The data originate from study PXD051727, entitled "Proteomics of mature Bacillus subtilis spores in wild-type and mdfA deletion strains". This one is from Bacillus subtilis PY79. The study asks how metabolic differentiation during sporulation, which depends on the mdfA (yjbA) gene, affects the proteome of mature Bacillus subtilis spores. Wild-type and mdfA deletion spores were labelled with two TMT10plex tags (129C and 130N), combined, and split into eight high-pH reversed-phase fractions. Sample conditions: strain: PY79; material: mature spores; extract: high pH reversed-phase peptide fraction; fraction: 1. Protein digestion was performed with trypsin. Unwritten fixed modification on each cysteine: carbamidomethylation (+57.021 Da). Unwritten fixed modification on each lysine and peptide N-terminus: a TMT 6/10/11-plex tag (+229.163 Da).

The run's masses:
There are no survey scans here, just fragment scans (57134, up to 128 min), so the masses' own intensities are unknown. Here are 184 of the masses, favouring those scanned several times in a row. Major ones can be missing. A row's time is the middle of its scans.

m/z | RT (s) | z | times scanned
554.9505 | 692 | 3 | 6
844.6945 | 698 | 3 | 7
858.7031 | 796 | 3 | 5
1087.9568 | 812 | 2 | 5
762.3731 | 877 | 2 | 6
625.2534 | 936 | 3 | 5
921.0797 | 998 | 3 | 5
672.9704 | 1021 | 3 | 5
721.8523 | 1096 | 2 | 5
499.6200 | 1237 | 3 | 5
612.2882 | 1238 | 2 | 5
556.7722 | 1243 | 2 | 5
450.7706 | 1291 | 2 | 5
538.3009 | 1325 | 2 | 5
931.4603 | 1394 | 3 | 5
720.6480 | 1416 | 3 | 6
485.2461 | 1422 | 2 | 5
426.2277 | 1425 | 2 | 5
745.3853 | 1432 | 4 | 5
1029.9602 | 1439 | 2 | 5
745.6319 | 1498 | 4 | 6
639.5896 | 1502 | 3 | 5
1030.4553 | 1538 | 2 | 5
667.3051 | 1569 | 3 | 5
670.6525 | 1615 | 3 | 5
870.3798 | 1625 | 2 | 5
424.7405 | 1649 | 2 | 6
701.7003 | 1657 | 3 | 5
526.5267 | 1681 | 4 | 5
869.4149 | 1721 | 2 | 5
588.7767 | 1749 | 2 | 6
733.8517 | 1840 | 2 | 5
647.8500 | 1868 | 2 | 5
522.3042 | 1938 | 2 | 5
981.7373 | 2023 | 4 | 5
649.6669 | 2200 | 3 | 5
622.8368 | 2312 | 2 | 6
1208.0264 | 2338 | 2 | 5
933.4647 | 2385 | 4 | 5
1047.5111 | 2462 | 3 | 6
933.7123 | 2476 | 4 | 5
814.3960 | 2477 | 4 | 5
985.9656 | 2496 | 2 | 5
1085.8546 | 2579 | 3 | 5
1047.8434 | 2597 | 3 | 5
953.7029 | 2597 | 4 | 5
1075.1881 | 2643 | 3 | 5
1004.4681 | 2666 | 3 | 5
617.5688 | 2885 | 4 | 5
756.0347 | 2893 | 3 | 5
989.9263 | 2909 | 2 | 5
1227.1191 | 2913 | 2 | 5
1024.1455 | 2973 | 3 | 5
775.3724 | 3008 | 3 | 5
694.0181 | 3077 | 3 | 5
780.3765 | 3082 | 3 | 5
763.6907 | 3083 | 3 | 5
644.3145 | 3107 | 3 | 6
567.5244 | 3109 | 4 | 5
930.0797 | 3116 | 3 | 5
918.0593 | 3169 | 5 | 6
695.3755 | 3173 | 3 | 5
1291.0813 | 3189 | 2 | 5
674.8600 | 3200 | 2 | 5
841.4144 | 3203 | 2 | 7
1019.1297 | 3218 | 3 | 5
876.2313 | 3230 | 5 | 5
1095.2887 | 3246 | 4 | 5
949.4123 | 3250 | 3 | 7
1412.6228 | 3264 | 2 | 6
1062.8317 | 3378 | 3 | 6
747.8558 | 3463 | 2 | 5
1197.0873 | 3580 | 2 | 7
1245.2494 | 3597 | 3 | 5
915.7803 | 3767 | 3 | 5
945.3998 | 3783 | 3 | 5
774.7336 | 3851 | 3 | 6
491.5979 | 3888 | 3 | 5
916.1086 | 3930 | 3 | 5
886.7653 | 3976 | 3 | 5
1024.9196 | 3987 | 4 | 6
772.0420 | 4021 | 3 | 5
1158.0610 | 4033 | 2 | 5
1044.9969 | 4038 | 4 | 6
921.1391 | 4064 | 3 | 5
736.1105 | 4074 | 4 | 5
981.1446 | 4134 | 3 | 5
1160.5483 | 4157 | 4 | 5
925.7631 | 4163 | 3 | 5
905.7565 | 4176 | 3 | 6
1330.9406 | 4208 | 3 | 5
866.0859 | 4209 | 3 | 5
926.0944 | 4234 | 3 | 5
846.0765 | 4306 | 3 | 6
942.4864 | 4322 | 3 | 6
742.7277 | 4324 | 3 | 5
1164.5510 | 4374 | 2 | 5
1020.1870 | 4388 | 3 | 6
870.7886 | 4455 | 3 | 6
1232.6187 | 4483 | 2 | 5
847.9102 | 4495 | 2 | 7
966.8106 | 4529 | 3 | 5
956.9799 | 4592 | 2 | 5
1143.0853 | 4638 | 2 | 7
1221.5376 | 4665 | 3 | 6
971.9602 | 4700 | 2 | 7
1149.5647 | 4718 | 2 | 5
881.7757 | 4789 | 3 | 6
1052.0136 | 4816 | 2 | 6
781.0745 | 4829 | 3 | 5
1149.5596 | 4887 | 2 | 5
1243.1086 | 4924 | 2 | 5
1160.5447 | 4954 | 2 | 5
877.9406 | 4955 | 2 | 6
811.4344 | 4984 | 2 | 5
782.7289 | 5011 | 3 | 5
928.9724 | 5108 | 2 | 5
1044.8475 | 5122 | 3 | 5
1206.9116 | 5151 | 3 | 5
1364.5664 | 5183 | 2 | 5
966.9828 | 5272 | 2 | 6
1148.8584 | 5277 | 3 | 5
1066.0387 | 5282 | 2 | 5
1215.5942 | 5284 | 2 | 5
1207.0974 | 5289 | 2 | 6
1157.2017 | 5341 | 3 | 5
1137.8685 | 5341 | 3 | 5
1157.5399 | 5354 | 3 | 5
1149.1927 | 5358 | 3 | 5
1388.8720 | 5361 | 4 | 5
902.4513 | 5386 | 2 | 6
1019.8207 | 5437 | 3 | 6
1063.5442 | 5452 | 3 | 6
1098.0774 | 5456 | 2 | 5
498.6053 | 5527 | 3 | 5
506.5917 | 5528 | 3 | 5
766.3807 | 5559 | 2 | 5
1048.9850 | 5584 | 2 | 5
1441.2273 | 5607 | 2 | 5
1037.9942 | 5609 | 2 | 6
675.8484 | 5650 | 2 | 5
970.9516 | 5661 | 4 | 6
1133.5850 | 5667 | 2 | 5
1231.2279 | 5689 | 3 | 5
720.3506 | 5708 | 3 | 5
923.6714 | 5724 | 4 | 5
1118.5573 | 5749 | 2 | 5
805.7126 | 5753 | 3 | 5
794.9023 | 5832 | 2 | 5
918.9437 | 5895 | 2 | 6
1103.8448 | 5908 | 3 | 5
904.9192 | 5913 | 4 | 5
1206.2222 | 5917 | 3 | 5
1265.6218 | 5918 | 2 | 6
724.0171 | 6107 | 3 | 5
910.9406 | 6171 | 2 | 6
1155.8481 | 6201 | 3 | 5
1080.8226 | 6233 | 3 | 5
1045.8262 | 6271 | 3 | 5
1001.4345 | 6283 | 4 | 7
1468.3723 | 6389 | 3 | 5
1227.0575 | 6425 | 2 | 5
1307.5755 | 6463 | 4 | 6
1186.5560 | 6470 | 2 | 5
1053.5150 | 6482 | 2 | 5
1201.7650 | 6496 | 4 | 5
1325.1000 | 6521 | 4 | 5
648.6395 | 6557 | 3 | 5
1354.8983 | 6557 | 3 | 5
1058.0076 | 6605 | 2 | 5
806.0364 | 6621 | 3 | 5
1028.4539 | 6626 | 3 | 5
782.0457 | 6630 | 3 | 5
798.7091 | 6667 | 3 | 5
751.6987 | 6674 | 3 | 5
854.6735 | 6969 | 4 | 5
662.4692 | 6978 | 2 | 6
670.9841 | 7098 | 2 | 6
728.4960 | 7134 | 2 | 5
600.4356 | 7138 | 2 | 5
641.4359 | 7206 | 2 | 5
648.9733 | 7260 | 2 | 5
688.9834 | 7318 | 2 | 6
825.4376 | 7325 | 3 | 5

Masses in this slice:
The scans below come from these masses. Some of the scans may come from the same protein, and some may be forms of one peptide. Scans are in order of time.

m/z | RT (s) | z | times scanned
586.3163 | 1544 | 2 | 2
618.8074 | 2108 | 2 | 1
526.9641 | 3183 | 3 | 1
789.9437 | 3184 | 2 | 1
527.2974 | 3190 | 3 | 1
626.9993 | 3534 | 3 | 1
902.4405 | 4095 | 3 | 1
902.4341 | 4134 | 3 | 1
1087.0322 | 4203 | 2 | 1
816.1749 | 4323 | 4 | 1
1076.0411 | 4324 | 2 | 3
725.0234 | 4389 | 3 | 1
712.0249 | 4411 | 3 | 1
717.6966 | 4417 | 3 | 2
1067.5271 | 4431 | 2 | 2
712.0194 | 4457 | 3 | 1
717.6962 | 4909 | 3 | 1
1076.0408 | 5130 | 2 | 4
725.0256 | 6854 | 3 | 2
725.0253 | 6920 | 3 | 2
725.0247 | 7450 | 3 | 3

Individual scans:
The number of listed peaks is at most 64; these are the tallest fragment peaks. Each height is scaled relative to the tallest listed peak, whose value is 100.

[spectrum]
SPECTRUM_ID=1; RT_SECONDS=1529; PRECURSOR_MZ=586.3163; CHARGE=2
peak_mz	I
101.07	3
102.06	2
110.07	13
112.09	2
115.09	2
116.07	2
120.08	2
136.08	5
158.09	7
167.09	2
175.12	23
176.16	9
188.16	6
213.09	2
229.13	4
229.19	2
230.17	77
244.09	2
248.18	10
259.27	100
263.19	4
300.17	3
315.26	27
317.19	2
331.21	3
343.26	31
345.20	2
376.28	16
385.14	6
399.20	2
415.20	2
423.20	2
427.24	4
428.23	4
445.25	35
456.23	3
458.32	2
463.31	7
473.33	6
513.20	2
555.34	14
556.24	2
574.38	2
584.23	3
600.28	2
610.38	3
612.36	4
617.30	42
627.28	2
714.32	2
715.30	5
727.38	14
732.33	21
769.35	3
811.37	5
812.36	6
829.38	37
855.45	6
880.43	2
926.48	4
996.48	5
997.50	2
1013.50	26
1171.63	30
Leading candidate: LPN[Deamidated]GDQAAR
Reliability: 99%
Alternatives: n/a
What each peak is:
immonium Q: 101.07
immonium R-NH3: 112.09
y1-NH3: 158.09
y1: 175.12
internal PN[Deamidated]: 213.09
y2-NH3: 229.13
cleaved tag: 230.17
internal DQ: 244.09
y3-NH3: 300.17
a1: 315.26
y3: 317.19
b1: 343.26
internal PN[Deamidated]GD: 385.14
y8 2+: 415.20
y4-H2O: 427.24
y4-NH3: 428.23
y4: 445.25
internal PN[Deamidated]GDQ: 513.20
b3: 555.34
internal PN[Deamidated]GDQA: 584.23
y6-NH3: 600.28
b4: 612.36
y6: 617.30
y7-H2O: 714.32
y7-NH3: 715.30
b5: 727.38
y7: 732.33
y8-H2O: 811.37
y8-NH3: 812.36
y8: 829.38
b6: 855.45
b7: 926.48
precursor: 1171.63

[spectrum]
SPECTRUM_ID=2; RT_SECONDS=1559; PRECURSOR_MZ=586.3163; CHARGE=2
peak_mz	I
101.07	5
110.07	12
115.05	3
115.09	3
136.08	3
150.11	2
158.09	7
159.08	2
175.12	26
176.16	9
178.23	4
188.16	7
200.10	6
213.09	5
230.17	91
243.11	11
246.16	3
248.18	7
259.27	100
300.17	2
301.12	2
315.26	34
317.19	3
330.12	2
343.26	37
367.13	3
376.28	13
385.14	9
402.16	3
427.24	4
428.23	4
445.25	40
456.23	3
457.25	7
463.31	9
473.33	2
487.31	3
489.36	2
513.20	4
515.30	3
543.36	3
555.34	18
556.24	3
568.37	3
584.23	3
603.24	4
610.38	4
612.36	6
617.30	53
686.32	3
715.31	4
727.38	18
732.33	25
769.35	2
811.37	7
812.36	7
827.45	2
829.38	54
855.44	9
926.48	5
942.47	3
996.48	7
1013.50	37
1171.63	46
Same precursor as scan 1. Recurring here: scan 1's b6, b7, y1, y3, y4, y6, y7 and y8.
Leading candidate: LPN[Deamidated]GDQAAR
Reliability: 99%
Alternatives: n/a
What each peak is:
immonium Q: 101.07
y1-NH3: 158.09
y1: 175.12
internal QA: 200.10
internal PN[Deamidated]: 213.09
cleaved tag: 230.17
y2: 246.16
y3-NH3: 300.17
internal GDQ: 301.12
a1: 315.26
y3: 317.19
b1: 343.26
internal PN[Deamidated]GD: 385.14
y4-H2O: 427.24
y4-NH3: 428.23
y4: 445.25
internal PN[Deamidated]GDQ: 513.20
b3: 555.34
internal PN[Deamidated]GDQA: 584.23
b4: 612.36
y6: 617.30
y7-NH3: 715.31
b5: 727.38
y7: 732.33
y8-H2O: 811.37
y8-NH3: 812.36
a6: 827.45
y8: 829.38
b6: 855.44
b7: 926.48
precursor: 1171.63

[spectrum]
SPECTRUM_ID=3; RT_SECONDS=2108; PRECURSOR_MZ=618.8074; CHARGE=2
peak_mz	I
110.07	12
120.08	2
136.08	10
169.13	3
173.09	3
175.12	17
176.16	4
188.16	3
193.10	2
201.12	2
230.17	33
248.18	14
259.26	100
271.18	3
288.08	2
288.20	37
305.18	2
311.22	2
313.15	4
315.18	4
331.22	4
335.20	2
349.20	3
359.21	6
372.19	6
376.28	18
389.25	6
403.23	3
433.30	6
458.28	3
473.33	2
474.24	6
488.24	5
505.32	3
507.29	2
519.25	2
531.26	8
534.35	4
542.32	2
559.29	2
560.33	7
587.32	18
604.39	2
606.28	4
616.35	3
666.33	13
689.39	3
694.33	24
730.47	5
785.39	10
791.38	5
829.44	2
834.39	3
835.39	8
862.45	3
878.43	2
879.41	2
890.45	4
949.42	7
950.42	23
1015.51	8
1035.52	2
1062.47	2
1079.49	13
Leading candidate: ECSLDDIR
Reliability: 99%
Alternatives: n/a
What each peak is:
y1: 175.12
cleaved tag: 230.17
y2-NH3: 271.18
y2: 288.20
a1: 331.22
b1: 359.21
y3: 403.23
b2: 519.25
b3: 606.28
b5: 834.39
b6: 949.42

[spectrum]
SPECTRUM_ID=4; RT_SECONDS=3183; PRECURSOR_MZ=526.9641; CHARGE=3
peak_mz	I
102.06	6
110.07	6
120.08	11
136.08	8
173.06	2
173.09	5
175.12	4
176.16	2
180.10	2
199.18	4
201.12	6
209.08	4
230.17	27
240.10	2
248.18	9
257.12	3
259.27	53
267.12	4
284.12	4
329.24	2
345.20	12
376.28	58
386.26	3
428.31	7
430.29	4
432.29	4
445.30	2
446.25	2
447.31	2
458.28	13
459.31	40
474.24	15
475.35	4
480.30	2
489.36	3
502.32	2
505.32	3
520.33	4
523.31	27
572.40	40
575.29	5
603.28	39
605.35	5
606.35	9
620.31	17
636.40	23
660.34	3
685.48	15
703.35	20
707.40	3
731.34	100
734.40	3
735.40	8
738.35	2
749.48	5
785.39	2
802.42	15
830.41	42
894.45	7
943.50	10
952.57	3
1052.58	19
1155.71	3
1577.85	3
Leading candidate: DEEQVLLM[Oxidation]K
Reliability: 99%
Alternatives: n/a
What each peak is:
immonium E: 102.06
cleaved tag: 230.17
b1: 345.20
y1: 376.28
a2: 446.25
y2-CH4SO: 459.31
b2: 474.24
y6-NH3 2+: 480.30
y2: 523.31
y3-CH4SO: 572.40
a3: 575.29
b3: 603.28
y3: 636.40
y4-CH4SO: 685.48
a4: 703.35
b4: 731.34
y4: 749.48
a5: 802.42
b5: 830.41
b6: 943.50

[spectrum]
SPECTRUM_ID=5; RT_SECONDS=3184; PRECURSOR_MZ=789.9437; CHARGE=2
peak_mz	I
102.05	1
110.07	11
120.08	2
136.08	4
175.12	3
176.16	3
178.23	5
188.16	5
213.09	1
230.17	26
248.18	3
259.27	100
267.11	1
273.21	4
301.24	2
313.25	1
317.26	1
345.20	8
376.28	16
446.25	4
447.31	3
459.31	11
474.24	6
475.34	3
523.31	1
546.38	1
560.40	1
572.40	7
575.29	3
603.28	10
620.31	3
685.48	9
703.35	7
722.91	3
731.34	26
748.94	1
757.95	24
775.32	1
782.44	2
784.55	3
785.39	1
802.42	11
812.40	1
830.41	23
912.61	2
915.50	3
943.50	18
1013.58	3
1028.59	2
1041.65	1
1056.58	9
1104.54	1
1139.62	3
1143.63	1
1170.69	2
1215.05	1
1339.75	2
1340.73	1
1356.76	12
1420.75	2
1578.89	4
Same neutral mass as scan 4, in a different charge state and at about the same time. Recurring here: scan 4's b1, b2, b3, b4, b5, b6, y1 and y2.
Leading candidate: DEEQVLLM[Oxidation]K
Reliability: 99%
Alternatives: n/a
What each peak is:
immonium E: 102.05
cleaved tag: 230.17
b1: 345.20
y1: 376.28
a2: 446.25
y2-CH4SO: 459.31
b2: 474.24
y2: 523.31
y3-CH4SO: 572.40
a3: 575.29
b3: 603.28
y4-CH4SO: 685.48
a4: 703.35
b4: 731.34
precursor-CH4SO 2+: 757.95
y5-CH4SO: 784.55
a5: 802.42
b5-H2O: 812.40
b5: 830.41
y6-CH4SO: 912.61
a6: 915.50
b6: 943.50
a7: 1028.59
y7-CH4SO: 1041.65
b7: 1056.58
b8-CH4SO: 1139.62
y8-CH4SO: 1170.69
precursor: 1578.89

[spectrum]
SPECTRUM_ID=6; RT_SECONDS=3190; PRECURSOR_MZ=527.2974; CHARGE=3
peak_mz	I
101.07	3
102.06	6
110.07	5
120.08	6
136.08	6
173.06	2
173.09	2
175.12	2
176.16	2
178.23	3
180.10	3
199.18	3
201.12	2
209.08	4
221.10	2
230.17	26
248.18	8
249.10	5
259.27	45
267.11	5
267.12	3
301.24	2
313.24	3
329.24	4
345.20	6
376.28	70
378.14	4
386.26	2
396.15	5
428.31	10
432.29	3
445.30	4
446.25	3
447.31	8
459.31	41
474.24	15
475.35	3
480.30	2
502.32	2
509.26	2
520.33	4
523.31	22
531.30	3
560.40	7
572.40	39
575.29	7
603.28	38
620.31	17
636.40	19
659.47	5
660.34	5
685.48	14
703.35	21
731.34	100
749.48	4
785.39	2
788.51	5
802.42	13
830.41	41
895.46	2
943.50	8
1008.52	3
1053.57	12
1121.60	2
Leading candidate: DEEQVLLM[Oxidation]K selected as M+1
Reliability: 99%
Alternatives: n/a
What each peak is:
immonium Q: 101.07
immonium E: 102.06
cleaved tag: 230.17
b1: 345.20
y1: 376.28
a2: 446.25
y2-CH4SO: 459.31
b2: 474.24
y6-NH3 2+: 480.30
y2: 523.31
y3-CH4SO: 572.40
a3: 575.29
b3: 603.28
y3: 636.40
y4-CH4SO: 685.48
a4: 703.35
b4: 731.34
y4: 749.48
a5: 802.42
b5: 830.41
b6: 943.50

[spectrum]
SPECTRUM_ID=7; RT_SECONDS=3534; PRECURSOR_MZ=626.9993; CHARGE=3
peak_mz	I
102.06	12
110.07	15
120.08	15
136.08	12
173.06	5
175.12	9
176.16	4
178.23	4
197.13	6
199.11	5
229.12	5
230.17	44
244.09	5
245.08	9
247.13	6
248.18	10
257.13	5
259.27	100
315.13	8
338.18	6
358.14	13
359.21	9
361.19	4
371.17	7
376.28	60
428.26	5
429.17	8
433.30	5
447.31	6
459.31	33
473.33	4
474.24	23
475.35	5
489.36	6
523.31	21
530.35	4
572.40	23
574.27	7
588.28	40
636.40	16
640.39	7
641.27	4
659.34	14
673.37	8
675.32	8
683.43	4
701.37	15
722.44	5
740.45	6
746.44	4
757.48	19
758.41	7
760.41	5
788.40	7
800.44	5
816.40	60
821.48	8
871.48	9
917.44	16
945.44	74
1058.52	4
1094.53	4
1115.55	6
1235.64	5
Leading candidate: EN[Deamidated]NIDEIGQLM[Oxidation]K
Reliability: 95%
Alternatives: n/a
What each peak is:
immonium E: 102.06
cleaved tag: 230.17
b1: 359.21
y1: 376.28
y2-CH4SO: 459.31
b2: 474.24
y2: 523.31
y3-CH4SO: 572.40
b3: 588.28
y3: 636.40
a4: 673.37
b4: 701.37
y4-H2O: 746.44
y5-CH4SO: 757.48
a5: 788.40
b5: 816.40
y5: 821.48
a6: 917.44
b6: 945.44
b7: 1058.52
b8: 1115.55

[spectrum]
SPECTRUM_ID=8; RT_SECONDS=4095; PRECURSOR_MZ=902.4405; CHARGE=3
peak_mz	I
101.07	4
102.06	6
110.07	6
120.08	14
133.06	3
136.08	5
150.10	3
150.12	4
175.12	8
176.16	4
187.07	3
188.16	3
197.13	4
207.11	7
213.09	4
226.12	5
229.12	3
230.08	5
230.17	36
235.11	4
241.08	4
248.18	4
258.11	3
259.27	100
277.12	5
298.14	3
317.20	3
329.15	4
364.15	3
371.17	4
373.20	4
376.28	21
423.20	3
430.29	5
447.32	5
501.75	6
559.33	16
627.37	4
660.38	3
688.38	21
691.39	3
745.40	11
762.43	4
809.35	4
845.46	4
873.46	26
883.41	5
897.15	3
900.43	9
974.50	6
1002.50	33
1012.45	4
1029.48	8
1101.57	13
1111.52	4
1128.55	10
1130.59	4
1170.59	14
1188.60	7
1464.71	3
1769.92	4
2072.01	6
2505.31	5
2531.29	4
Leading candidate: SLEEGQEVSFEIVEGNRGPQASN
Reliability: 99%
Alternatives: n/a
What each peak is:
immonium Q: 101.07
immonium E: 102.06
immonium F: 120.08
y1: 133.06
cleaved tag: 230.17
b1: 317.20
internal SFE: 364.15
b2: 430.29
b3: 559.33
a4: 660.38
b4: 688.38
b5: 745.40
a6: 845.46
b6: 873.46
y9-NH3: 883.41
y9: 900.43
a7: 974.50
b7: 1002.50
y10-NH3: 1012.45
y10: 1029.48
b8: 1101.57
y11-NH3: 1111.52
y11: 1128.55
b9-H2O: 1170.59
b9: 1188.60
b11: 1464.71

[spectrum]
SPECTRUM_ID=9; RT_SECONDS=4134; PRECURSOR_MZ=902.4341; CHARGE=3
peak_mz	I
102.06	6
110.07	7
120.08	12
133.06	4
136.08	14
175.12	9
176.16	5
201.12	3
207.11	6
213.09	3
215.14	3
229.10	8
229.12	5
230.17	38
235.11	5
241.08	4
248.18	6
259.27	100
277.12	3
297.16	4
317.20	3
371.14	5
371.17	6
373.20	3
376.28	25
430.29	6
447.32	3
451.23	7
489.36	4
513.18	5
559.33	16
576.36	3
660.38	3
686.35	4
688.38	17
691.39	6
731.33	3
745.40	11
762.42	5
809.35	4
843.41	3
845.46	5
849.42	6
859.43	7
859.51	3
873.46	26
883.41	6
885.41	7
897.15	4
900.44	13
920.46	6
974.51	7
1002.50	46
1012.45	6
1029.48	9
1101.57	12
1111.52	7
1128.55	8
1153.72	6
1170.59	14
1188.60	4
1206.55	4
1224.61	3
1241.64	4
The same precursor as scan 8. Shared peaks include scan 8's b6, b7, b8, b9, y1, y9, y10 and y11.
Leading candidate: SLEEGQEVSFEIVEGNRGPQASN
Reliability: 90%
Alternatives: n/a
What each peak is:
immonium E: 102.06
immonium F: 120.08
y1: 133.06
cleaved tag: 230.17
internal PQA: 297.16
b1: 317.20
b2: 430.29
b3: 559.33
a4: 660.38
b4: 688.38
b5: 745.40
y8: 843.41
a6: 845.46
b6: 873.46
y9-NH3: 883.41
y9: 900.44
a7: 974.51
b7: 1002.50
y10-NH3: 1012.45
y10: 1029.48
b8: 1101.57
y11-NH3: 1111.52
y11: 1128.55
b9-H2O: 1170.59
b9: 1188.60
y12-NH3: 1224.61
y12: 1241.64

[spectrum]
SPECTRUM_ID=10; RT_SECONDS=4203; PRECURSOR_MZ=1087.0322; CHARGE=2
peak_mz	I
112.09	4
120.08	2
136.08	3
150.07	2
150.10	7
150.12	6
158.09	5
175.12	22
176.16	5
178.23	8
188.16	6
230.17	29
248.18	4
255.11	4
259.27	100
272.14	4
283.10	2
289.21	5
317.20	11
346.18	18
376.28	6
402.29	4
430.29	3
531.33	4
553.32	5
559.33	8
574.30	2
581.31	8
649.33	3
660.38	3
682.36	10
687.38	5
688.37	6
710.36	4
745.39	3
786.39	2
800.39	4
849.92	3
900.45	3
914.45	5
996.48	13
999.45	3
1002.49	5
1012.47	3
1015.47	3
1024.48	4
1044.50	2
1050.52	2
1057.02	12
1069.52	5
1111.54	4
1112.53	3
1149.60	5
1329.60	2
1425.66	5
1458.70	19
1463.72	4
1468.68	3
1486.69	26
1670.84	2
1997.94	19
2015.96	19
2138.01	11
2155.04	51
Against scan 9, the neutral mass is about 532.23 Da lighter. Recurring here: that scan's b1, b2 and b3.
Leading candidate: SLEEGQEVSFEIVEGNR and a sodium ion in place of a proton (+21.982 Da), position not fixed by the fragments
Reliability: 90%
Alternatives: n/a
What each peak is:
immonium R-NH3: 112.09
immonium F: 120.08
y1-NH3: 158.09
y1: 175.12
cleaved tag: 230.17
y2-NH3: 272.14
a1: 289.21
b1: 317.20
y3: 346.18
a2: 402.29
b2: 430.29
a3: 531.33
b3: 559.33
y5: 574.30
a4: 682.36
y6: 687.38
b4: 710.36
a7: 996.48
b7: 1024.48
y9: 1050.52
y10: 1149.60
a11: 1458.70
y13: 1463.72
b11-H2O: 1468.68
b11: 1486.69

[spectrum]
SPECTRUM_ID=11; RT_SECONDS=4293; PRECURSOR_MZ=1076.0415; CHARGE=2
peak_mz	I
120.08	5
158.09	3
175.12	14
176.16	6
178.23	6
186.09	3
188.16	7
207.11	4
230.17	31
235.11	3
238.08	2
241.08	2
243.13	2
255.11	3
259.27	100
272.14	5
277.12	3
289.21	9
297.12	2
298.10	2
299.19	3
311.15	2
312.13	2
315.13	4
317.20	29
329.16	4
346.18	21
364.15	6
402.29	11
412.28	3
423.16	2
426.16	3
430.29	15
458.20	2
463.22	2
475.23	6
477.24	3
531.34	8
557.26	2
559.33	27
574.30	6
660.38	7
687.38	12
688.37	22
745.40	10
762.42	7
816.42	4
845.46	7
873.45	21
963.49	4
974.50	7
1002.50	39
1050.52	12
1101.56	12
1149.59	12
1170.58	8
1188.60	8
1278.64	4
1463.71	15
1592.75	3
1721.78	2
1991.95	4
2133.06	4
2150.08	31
Compared with scan 10, the neutral mass is about 21.98 Da lighter. The peaks in common include that scan's b3, y1, y3, y5, y6, y9, y10 and y13. Moved by the same mass: scan 10's b4 to 688.37, b7 to 1002.50.
Leading candidate: SLEEGQEVSFEIVEGNR
Reliability: 99%
Alternatives: n/a
What each peak is:
immonium F: 120.08
y1-NH3: 158.09
y1: 175.12
internal GQ: 186.09
internal SF-CO: 207.11
cleaved tag: 230.17
internal SF: 235.11
internal LE: 243.13
y2-NH3: 272.14
internal FE: 277.12
a1: 289.21
internal EGQ-H2O: 297.12
internal EGQ: 315.13
b1: 317.20
y3-NH3: 329.16
y3: 346.18
internal SFE: 364.15
a2: 402.29
b2-H2O: 412.28
b2: 430.29
y4-NH3: 458.20
internal EVSF: 463.22
y4: 475.23
internal SFEI: 477.24
a3: 531.34
y5-NH3: 557.26
b3: 559.33
y5: 574.30
a4: 660.38
y6: 687.38
b4: 688.37
b5: 745.40
y7: 816.42
a6: 845.46
b6: 873.45
y8: 963.49
a7: 974.50
b7: 1002.50
y9: 1050.52
b8: 1101.56
y10: 1149.59
b9-H2O: 1170.58
b9: 1188.60
y11: 1278.64
y13: 1463.71
y14: 1592.75

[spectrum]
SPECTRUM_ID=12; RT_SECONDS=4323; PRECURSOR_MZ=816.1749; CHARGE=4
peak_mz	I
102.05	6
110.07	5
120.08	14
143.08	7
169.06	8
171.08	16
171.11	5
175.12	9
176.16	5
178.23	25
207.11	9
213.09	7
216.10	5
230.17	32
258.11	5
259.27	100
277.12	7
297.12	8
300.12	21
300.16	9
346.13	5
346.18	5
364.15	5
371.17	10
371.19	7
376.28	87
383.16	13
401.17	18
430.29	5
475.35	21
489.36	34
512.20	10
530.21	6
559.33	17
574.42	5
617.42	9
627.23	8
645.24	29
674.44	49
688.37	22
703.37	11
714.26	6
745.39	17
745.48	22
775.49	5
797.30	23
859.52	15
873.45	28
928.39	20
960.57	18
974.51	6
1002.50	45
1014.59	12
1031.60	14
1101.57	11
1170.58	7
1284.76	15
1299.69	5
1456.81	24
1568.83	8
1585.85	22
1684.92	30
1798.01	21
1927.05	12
Against scan 8, this peptide measures about 556.37 Da heavier. The peaks in common include that scan's b2, b3, b4, b5, b6, b7 and b8. Shifted by that mass: that scan's y9 to 1456.81 (y12 here), y10 to 1585.85 (y13 here), y11 to 1684.92 (y14 here).
Leading candidate: SLEEGQEVSFEIVEGN[Deamidated]RGPQASNVVK
Reliability: 80%
Alternatives: SLEEGQEVSFEIVEGNRGPQ[Deamidated]ASNVVK, 10%
The fragments leave the site open.
What each peak is (first sequence):
immonium E: 102.05
immonium F: 120.08
cleaved tag: 230.17
internal SFE: 364.15
y1: 376.28
internal VEGN[Deamidated]: 401.17
b2: 430.29
y2: 475.35
b3: 559.33
y3: 574.42
b4: 688.37
b5: 745.39
y5: 775.49
b6: 873.45
a7: 974.51
b7: 1002.50
b8: 1101.57
b9-H2O: 1170.58
y10: 1284.76
y12: 1456.81
y13-NH3: 1568.83
y13: 1585.85
y14: 1684.92
y15: 1798.01
y16: 1927.05

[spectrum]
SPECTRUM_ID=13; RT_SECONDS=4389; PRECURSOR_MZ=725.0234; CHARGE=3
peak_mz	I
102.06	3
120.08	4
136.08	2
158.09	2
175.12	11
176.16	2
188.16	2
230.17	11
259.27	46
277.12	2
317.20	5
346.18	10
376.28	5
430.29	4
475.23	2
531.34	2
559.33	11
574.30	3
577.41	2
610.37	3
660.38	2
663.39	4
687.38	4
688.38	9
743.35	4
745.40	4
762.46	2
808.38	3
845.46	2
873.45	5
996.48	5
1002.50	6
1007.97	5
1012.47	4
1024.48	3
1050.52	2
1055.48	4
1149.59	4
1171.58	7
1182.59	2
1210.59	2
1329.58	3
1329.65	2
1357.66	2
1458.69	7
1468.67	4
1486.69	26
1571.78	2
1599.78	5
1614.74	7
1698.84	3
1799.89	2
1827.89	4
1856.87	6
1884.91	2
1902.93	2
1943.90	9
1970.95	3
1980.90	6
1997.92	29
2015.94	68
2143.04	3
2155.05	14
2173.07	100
Same neutral mass as scan 10, at another charge, but 3 min later. A modification may sit on another residue here, which would move the fragments between the two sites. Shared peaks include that scan's b7, b11, y1, y3, y5, y6, y9 and y10.
Leading candidate: SLEEGQEVSFEIVEGNR + a sodium ion in place of a proton (+21.982 Da) (site open)
Reliability: 90%
Alternatives: n/a
What each peak is:
immonium E: 102.06
immonium F: 120.08
y1-NH3: 158.09
y1: 175.12
cleaved tag: 230.17
b1: 317.20
y3: 346.18
b2: 430.29
y4: 475.23
a3: 531.34
b3: 559.33
y5: 574.30
a4: 660.38
y6: 687.38
b4: 688.38
y13 2+: 743.35
b5: 745.40
a6: 845.46
b6: 873.45
a7: 996.48
b7: 1024.48
y9: 1050.52
y10: 1149.59
a9: 1182.59
b9: 1210.59
a10: 1329.65
b10: 1357.66
b11-H2O: 1468.67
b11: 1486.69
a12: 1571.78
b12: 1599.78
y14: 1614.74
b13: 1698.84
a14: 1799.89
b14: 1827.89
y16: 1856.87
b15: 1884.91
precursor: 2173.07

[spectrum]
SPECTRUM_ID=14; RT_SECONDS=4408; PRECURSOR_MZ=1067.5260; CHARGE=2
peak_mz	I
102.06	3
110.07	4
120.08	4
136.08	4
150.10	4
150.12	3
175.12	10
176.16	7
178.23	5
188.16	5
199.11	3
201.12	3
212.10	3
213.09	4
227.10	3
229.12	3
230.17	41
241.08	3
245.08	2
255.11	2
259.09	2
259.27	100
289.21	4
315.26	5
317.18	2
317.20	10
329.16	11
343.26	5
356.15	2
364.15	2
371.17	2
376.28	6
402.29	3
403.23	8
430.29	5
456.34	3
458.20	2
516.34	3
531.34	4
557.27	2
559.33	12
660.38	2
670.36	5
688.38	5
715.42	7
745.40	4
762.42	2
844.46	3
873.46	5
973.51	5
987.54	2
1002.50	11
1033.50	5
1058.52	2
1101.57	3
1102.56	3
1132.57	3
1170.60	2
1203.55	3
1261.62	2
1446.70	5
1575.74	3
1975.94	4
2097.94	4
Compared with scan 11, this peptide measures about 17.03 Da lighter. The peaks in common include scan 11's b2, b3, b4, b5, b6, b7, b8 and y1. Moved by the same mass: that scan's y3 to 329.16, y4 to 458.20, y5 to 557.27, y6 to 670.36, y9 to 1033.50.
Leading candidate: SLEEGQEVSFEIVEGN[Ammonia-loss]R
Reliability: 75%
Alternatives: n/a
What each peak is:
immonium E: 102.06
immonium F: 120.08
y1: 175.12
cleaved tag: 230.17
y2-NH3: 255.11
a1: 289.21
b1: 317.20
y3: 329.16
internal SFE: 364.15
a2: 402.29
b2: 430.29
y4: 458.20
a3: 531.34
y5: 557.27
b3: 559.33
a4: 660.38
y6: 670.36
b4: 688.38
b5: 745.40
b6: 873.46
b7: 1002.50
y9: 1033.50
precursor-H2O 2+: 1058.52
b8: 1101.57
y10: 1132.57
b9-H2O: 1170.60
y11: 1261.62
y13: 1446.70
y14: 1575.74

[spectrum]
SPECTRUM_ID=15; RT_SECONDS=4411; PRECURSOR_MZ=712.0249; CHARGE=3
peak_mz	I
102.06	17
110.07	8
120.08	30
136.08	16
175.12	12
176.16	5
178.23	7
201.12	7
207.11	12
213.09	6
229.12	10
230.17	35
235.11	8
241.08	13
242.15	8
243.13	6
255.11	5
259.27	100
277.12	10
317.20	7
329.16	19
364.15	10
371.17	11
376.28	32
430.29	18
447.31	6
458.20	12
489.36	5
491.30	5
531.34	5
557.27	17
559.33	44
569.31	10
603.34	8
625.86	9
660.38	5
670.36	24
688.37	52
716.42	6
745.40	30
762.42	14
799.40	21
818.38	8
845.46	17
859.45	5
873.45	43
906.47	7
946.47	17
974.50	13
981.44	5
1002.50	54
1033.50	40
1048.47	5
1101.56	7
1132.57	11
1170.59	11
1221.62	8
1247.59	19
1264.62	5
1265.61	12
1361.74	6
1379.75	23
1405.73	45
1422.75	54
Compared with scan 11, this peptide measures about 17.02 Da lighter. The peaks in common include scan 11's b2, b3, b4, b5, b6, b7, b8 and y1. Shifted by that mass: scan 11's y4 to 458.20, y5 to 557.27, y6 to 670.36, y7 to 799.40, y8 to 946.47.
Leading candidate: SLEEGQEVSFEIVEGN[Ammonia-loss]R
Reliability: 75%
Alternatives: n/a
What each peak is:
immonium E: 102.06
immonium F: 120.08
y1: 175.12
internal EV-CO: 201.12
internal SF-CO: 207.11
internal EV: 229.12
cleaved tag: 230.17
internal SF: 235.11
internal LE: 243.13
y2-NH3: 255.11
internal FE: 277.12
b1: 317.20
y3: 329.16
internal SFE: 364.15
b2: 430.29
y4: 458.20
a3: 531.34
y5: 557.27
b3: 559.33
a4: 660.38
y6: 670.36
b4: 688.37
b5: 745.40
y7: 799.40
a6: 845.46
b6: 873.45
y8: 946.47
a7: 974.50
b7: 1002.50
y9: 1033.50
b8: 1101.56
y10: 1132.57
b9-H2O: 1170.59

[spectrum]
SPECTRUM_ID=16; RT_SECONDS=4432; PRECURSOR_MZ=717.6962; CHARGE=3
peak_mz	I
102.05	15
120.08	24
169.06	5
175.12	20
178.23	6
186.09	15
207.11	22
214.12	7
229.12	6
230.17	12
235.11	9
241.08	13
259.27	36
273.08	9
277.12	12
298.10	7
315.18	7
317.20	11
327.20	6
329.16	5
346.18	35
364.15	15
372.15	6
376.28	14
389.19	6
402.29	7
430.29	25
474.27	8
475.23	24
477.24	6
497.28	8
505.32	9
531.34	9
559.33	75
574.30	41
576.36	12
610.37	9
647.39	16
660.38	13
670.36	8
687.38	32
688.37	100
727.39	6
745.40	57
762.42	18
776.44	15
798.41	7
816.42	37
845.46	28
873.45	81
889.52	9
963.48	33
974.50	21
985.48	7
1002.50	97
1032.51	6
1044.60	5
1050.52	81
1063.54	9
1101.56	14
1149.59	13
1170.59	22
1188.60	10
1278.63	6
The same neutral mass as scan 11, in a different charge state, but 2 min later. Recurring here: that scan's y4, y5, y6, y7, y8, y9, y10 and y11.
Leading candidate: SLEEGQEVSFEIVEGNR
Reliability: 99%
Alternatives: n/a
What each peak is:
immonium E: 102.05
immonium F: 120.08
y1: 175.12
internal GQ: 186.09
internal SF-CO: 207.11
internal EV: 229.12
cleaved tag: 230.17
internal SF: 235.11
internal FE: 277.12
b1: 317.20
y3-NH3: 329.16
y3: 346.18
internal SFE: 364.15
a2: 402.29
b2: 430.29
y4: 475.23
internal SFEI: 477.24
a3: 531.34
b3: 559.33
y5: 574.30
a4: 660.38
b4-H2O: 670.36
y6: 687.38
b4: 688.37
b5-H2O: 727.39
b5: 745.40
y7-H2O: 798.41
y7: 816.42
a6: 845.46
b6: 873.45
y8: 963.48
a7: 974.50
b7-NH3: 985.48
b7: 1002.50
y9-H2O: 1032.51
y9: 1050.52
b8: 1101.56
y10: 1149.59
b9-H2O: 1170.59
b9: 1188.60
y11: 1278.63

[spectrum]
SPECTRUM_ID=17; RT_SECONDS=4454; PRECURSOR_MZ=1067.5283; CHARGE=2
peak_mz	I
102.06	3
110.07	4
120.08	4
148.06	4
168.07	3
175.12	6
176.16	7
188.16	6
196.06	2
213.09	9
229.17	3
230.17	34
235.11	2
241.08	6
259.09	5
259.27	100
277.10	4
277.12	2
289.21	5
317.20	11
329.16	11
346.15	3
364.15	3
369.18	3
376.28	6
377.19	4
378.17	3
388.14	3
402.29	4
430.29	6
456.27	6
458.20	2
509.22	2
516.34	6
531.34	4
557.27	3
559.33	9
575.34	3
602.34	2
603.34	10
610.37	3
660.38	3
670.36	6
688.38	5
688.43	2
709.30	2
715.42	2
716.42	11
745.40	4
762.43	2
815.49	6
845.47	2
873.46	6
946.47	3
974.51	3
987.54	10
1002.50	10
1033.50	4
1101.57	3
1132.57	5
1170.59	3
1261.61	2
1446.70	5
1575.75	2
Relative to scan 16, the neutral mass is about 17.02 Da lighter. Shared peaks include scan 16's b2, b3, b4, b5, b6, b7, b8 and y1. Shifted by that mass: that scan's y3 to 329.16, y4 to 458.20, y5 to 557.27, y6 to 670.36, y8 to 946.47.
Leading candidate: SLEEGQEVSFEIVEGN[Ammonia-loss]R
Reliability: 75%
Alternatives: n/a
What each peak is:
immonium E: 102.06
immonium F: 120.08
y1: 175.12
cleaved tag: 230.17
a1: 289.21
b1: 317.20
y3: 329.16
internal SFE: 364.15
a2: 402.29
b2: 430.29
y4: 458.20
a3: 531.34
y5: 557.27
b3: 559.33
a4: 660.38
y6: 670.36
b4: 688.38
b5: 745.40
a6: 845.47
b6: 873.46
y8: 946.47
a7: 974.51
b7: 1002.50
y9: 1033.50
b8: 1101.57
y10: 1132.57
b9-H2O: 1170.59
y11: 1261.61
y13: 1446.70
y14: 1575.75

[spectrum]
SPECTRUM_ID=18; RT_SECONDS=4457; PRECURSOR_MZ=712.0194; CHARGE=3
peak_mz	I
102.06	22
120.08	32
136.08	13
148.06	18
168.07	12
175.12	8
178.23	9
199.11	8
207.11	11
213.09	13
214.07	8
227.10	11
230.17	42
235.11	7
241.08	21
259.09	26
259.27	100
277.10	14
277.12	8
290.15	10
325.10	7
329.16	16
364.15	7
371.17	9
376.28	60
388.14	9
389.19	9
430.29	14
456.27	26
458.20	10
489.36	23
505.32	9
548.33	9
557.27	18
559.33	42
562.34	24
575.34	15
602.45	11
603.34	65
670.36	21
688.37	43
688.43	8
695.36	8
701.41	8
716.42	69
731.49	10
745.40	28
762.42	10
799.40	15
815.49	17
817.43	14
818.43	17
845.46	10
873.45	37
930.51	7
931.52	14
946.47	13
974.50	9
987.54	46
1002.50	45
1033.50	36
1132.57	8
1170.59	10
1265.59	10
Compared with scan 16, this peptide measures about 17.03 Da lighter. Recurring here: scan 16's b2, b3, b4, b5, b6, b7 and y1. Moved by the same mass: that scan's y3 to 329.16, y4 to 458.20, y5 to 557.27, y6 to 670.36, y7 to 799.40.
Leading candidate: SLEEGQEVSFEIVEGN[Ammonia-loss]R
Reliability: 70%
Alternatives: n/a
What each peak is:
immonium E: 102.06
immonium F: 120.08
y1: 175.12
cleaved tag: 230.17
y3: 329.16
internal SFE: 364.15
b2: 430.29
y4: 458.20
y5: 557.27
b3: 559.33
y6: 670.36
b4: 688.37
b5: 745.40
y7: 799.40
a6: 845.46
b6: 873.45
y8: 946.47
a7: 974.50
b7: 1002.50
y9: 1033.50
y10: 1132.57
b9-H2O: 1170.59

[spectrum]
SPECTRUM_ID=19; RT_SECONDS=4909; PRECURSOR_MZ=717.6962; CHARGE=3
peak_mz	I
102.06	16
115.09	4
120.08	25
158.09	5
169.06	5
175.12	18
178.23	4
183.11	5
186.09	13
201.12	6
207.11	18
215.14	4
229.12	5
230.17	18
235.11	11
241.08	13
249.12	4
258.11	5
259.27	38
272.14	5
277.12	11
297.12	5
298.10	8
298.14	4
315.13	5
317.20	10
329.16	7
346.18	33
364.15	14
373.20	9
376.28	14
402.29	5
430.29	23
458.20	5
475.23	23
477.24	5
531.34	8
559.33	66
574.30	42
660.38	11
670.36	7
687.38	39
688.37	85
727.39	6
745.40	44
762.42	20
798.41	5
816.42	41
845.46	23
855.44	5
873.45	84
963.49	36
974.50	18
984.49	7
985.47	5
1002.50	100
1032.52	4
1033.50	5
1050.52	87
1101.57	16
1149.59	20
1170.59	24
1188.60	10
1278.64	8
The same precursor as scan 16, but 8 min later. The peaks in common include scan 16's y4, y5, y6, y7, y8, y9, y10 and y11.
Leading candidate: SLEEGQEVSFEIVEGNR
Reliability: 99%
Alternatives: n/a
What each peak is:
immonium E: 102.06
immonium F: 120.08
y1-NH3: 158.09
y1: 175.12
internal GQ: 186.09
internal EV-CO: 201.12
internal SF-CO: 207.11
internal EV: 229.12
cleaved tag: 230.17
internal SF: 235.11
internal FE-CO: 249.12
internal QE: 258.11
y2-NH3: 272.14
internal FE: 277.12
internal EGQ-H2O: 297.12
internal EGQ: 315.13
b1: 317.20
y3-NH3: 329.16
y3: 346.18
internal SFE: 364.15
a2: 402.29
b2: 430.29
y4-NH3: 458.20
y4: 475.23
internal SFEI: 477.24
a3: 531.34
b3: 559.33
y5: 574.30
a4: 660.38
b4-H2O: 670.36
y6: 687.38
b4: 688.37
b5-H2O: 727.39
b5: 745.40
y7-H2O: 798.41
y7: 816.42
a6: 845.46
b6-H2O: 855.44
b6: 873.45
y8: 963.49
a7: 974.50
b7-H2O: 984.49
b7-NH3: 985.47
b7: 1002.50
y9-H2O: 1032.52
y9-NH3: 1033.50
y9: 1050.52
b8: 1101.57
y10: 1149.59
b9-H2O: 1170.59
b9: 1188.60
y11: 1278.64

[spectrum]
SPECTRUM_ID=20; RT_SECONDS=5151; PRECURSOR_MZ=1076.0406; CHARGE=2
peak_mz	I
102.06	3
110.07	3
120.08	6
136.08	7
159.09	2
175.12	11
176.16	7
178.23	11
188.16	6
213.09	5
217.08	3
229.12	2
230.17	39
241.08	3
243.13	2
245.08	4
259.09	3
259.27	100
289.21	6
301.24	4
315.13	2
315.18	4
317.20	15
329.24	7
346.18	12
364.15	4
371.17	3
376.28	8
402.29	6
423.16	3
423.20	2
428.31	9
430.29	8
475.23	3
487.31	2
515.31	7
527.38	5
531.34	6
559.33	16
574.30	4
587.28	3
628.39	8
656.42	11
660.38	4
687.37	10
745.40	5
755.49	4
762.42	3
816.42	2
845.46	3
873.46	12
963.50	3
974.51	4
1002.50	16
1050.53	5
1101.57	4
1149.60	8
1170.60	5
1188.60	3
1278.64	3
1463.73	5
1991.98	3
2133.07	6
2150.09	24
Same neutral mass as scan 16, in a different charge state, but 12 min later. Recurring here: that scan's y4, y5, y6, y7, y8, y9, y10 and y11.
Leading candidate: SLEEGQEVSFEIVEGNR
Reliability: 99%
Alternatives: n/a
What each peak is:
immonium E: 102.06
immonium F: 120.08
y1: 175.12
cleaved tag: 230.17
a1: 289.21
internal EGQ: 315.13
b1: 317.20
y3: 346.18
internal SFE: 364.15
a2: 402.29
b2: 430.29
y4: 475.23
a3: 531.34
b3: 559.33
y5: 574.30
y6: 687.37
b5: 745.40
y7: 816.42
a6: 845.46
b6: 873.46
y8: 963.50
a7: 974.51
b7: 1002.50
y9: 1050.53
b8: 1101.57
y10: 1149.60
b9-H2O: 1170.60
b9: 1188.60
y11: 1278.64
y13: 1463.73

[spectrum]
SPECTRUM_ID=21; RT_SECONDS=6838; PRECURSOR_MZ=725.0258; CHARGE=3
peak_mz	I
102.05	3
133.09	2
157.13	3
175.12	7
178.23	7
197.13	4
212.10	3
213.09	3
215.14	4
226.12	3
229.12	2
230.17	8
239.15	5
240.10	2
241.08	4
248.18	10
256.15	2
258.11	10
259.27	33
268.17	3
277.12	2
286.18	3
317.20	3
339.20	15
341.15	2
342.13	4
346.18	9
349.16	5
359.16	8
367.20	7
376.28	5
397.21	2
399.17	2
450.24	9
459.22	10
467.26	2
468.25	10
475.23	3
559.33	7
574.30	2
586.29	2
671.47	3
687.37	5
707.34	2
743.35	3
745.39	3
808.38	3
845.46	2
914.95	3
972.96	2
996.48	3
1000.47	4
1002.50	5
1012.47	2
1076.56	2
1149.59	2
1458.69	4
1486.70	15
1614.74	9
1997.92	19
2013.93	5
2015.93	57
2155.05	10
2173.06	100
Leading candidate: SLEEGQEVSFEIVEGNR, carrying a sodium ion in place of a proton (+21.982 Da) at an undetermined site
Reliability: 40%
Alternatives: n/a
What each peak is:
immonium E: 102.05
y1: 175.12
cleaved tag: 230.17
b1: 317.20
y3: 346.18
y4: 475.23
b3: 559.33
y5: 574.30
y6: 687.37
y13 2+: 743.35
b5: 745.39
y10: 1149.59
a11: 1458.69
b11: 1486.70
y14: 1614.74
precursor: 2173.06

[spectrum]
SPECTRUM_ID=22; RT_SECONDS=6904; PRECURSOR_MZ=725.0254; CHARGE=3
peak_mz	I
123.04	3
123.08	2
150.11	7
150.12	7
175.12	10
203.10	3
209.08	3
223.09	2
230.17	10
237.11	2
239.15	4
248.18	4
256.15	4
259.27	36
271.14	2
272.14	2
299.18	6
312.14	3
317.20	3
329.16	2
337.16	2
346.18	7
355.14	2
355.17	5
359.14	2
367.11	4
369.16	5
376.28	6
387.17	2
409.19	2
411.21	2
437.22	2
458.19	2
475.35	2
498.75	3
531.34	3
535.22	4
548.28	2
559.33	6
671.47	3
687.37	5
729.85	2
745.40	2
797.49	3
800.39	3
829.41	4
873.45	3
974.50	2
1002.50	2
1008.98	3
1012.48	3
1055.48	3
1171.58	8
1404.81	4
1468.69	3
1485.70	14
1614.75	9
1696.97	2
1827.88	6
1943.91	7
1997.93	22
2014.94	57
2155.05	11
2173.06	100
The same neutral mass as scan 10, in a different charge state, but 45 min later. A modification may sit on another residue here, which would move the fragments between the two sites. Recurring here: that scan's b1, b3, y1, y3 and y6.
Leading candidate: SLEEGQEVSFEIVEGNR plus a sodium ion in place of a proton (+21.982 Da), site not determined
Reliability: 90%
Alternatives: n/a
What each peak is:
y1: 175.12
cleaved tag: 230.17
y2-NH3: 272.14
b1: 317.20
y3-NH3: 329.16
y3: 346.18
a3: 531.34
b3: 559.33
y6: 687.37
b5: 745.40
b6: 873.45
a7: 974.50
b7: 1002.50
y9-NH3: 1055.48
y10: 1171.58
b11-H2O: 1468.69
y13: 1485.70
y14: 1614.75
b14: 1827.88
precursor: 2173.06

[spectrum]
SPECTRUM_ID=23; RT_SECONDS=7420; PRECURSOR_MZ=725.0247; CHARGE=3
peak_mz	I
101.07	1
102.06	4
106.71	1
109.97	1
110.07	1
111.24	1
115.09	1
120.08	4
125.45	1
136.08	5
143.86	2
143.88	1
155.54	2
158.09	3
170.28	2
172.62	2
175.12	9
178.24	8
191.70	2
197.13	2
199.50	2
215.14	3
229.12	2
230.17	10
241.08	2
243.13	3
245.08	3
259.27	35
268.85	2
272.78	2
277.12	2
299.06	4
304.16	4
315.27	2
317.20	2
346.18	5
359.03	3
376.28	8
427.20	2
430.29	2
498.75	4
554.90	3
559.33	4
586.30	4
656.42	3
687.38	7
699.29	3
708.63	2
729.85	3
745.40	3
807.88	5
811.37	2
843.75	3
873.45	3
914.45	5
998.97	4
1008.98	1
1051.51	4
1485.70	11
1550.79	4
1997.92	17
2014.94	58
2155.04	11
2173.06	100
Leading candidate: SLEEGQEVSFEIVEGNR with a sodium ion in place of a proton (+21.982 Da) (unlocalised)
Reliability: 40%
Alternatives: n/a
What each peak is:
immonium Q: 101.07
immonium E: 102.06
immonium F: 120.08
y1-NH3: 158.09
y1: 175.12
cleaved tag: 230.17
b1: 317.20
y3: 346.18
b2: 430.29
b3: 559.33
y10 2+: 586.30
y6: 687.38
b5: 745.40
y14 2+: 807.88
b6: 873.45
y13: 1485.70
precursor: 2173.06

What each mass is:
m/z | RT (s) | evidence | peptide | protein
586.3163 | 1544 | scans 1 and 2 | LPN[Deamidated]GDQAAR | sigE
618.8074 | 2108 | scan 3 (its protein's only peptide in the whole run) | ECSLDDIR | galK (rests on one peptide)
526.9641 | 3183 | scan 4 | DEEQVLLM[Oxidation]K | sigE
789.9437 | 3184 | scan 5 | DEEQVLLM[Oxidation]K | sigE
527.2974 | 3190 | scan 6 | DEEQVLLM[Oxidation]K selected as M+1 | sigE
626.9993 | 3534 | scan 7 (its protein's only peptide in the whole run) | EN[Deamidated]NIDEIGQLM[Oxidation]K | galK (rests on one peptide)
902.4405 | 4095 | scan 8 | SLEEGQEVSFEIVEGNRGPQASN | cspD
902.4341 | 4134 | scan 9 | SLEEGQEVSFEIVEGNRGPQASN | cspD
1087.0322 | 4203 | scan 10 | SLEEGQEVSFEIVEGNR, carrying a sodium ion in place of a proton (+21.982 Da) at an undetermined site | cspD
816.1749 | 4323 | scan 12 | SLEEGQEVSFEIVEGN[Deamidated]RGPQASNVVK (site uncertain) | cspD
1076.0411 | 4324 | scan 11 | SLEEGQEVSFEIVEGNR | cspD
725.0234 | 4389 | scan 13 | SLEEGQEVSFEIVEGNR + a sodium ion in place of a proton (+21.982 Da) (site open) | cspD
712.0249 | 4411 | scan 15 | SLEEGQEVSFEIVEGN[Ammonia-loss]R (uncertain) | cspD, if the peptide is right
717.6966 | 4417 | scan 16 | SLEEGQEVSFEIVEGNR | cspD
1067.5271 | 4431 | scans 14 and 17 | SLEEGQEVSFEIVEGN[Ammonia-loss]R (uncertain) | cspD, if the peptide is right
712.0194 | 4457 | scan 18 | SLEEGQEVSFEIVEGN[Ammonia-loss]R (uncertain) | cspD, if the peptide is right
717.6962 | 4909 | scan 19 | SLEEGQEVSFEIVEGNR | cspD
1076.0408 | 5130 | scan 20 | SLEEGQEVSFEIVEGNR | cspD
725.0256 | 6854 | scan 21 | SLEEGQEVSFEIVEGNR and a sodium ion in place of a proton (+21.982 Da), position not fixed by the fragments (only a guess) | cspD, if the peptide is right
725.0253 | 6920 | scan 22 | SLEEGQEVSFEIVEGNR, carrying a sodium ion in place of a proton (+21.982 Da) at an undetermined site | cspD
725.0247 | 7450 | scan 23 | SLEEGQEVSFEIVEGNR with a sodium ion in place of a proton (+21.982 Da) (unlocalised) (only a guess) | cspD, if the peptide is right

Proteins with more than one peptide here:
- Scans 1, 2, 4, 5 and 6: 2 peptides of RNA polymerase sigma-E factor (sigE, P06222). These scans cover residues 42-59 of its 239 residues.
- Scans 3 and 7: 2 peptides of Galactokinase (galK, P39574). These scans cover residues 77-84 and 290-301 of its 390 residues.
- Scans 8, 9, 10, 11, 12, 13, 16, 19, 20 and 22: 3 peptides of Cold shock protein CspD (cspD, P51777). These scans cover residues 40-65 of its 66 residues. Scans 14, 15, 17, 18, 21 and 23 may belong here too.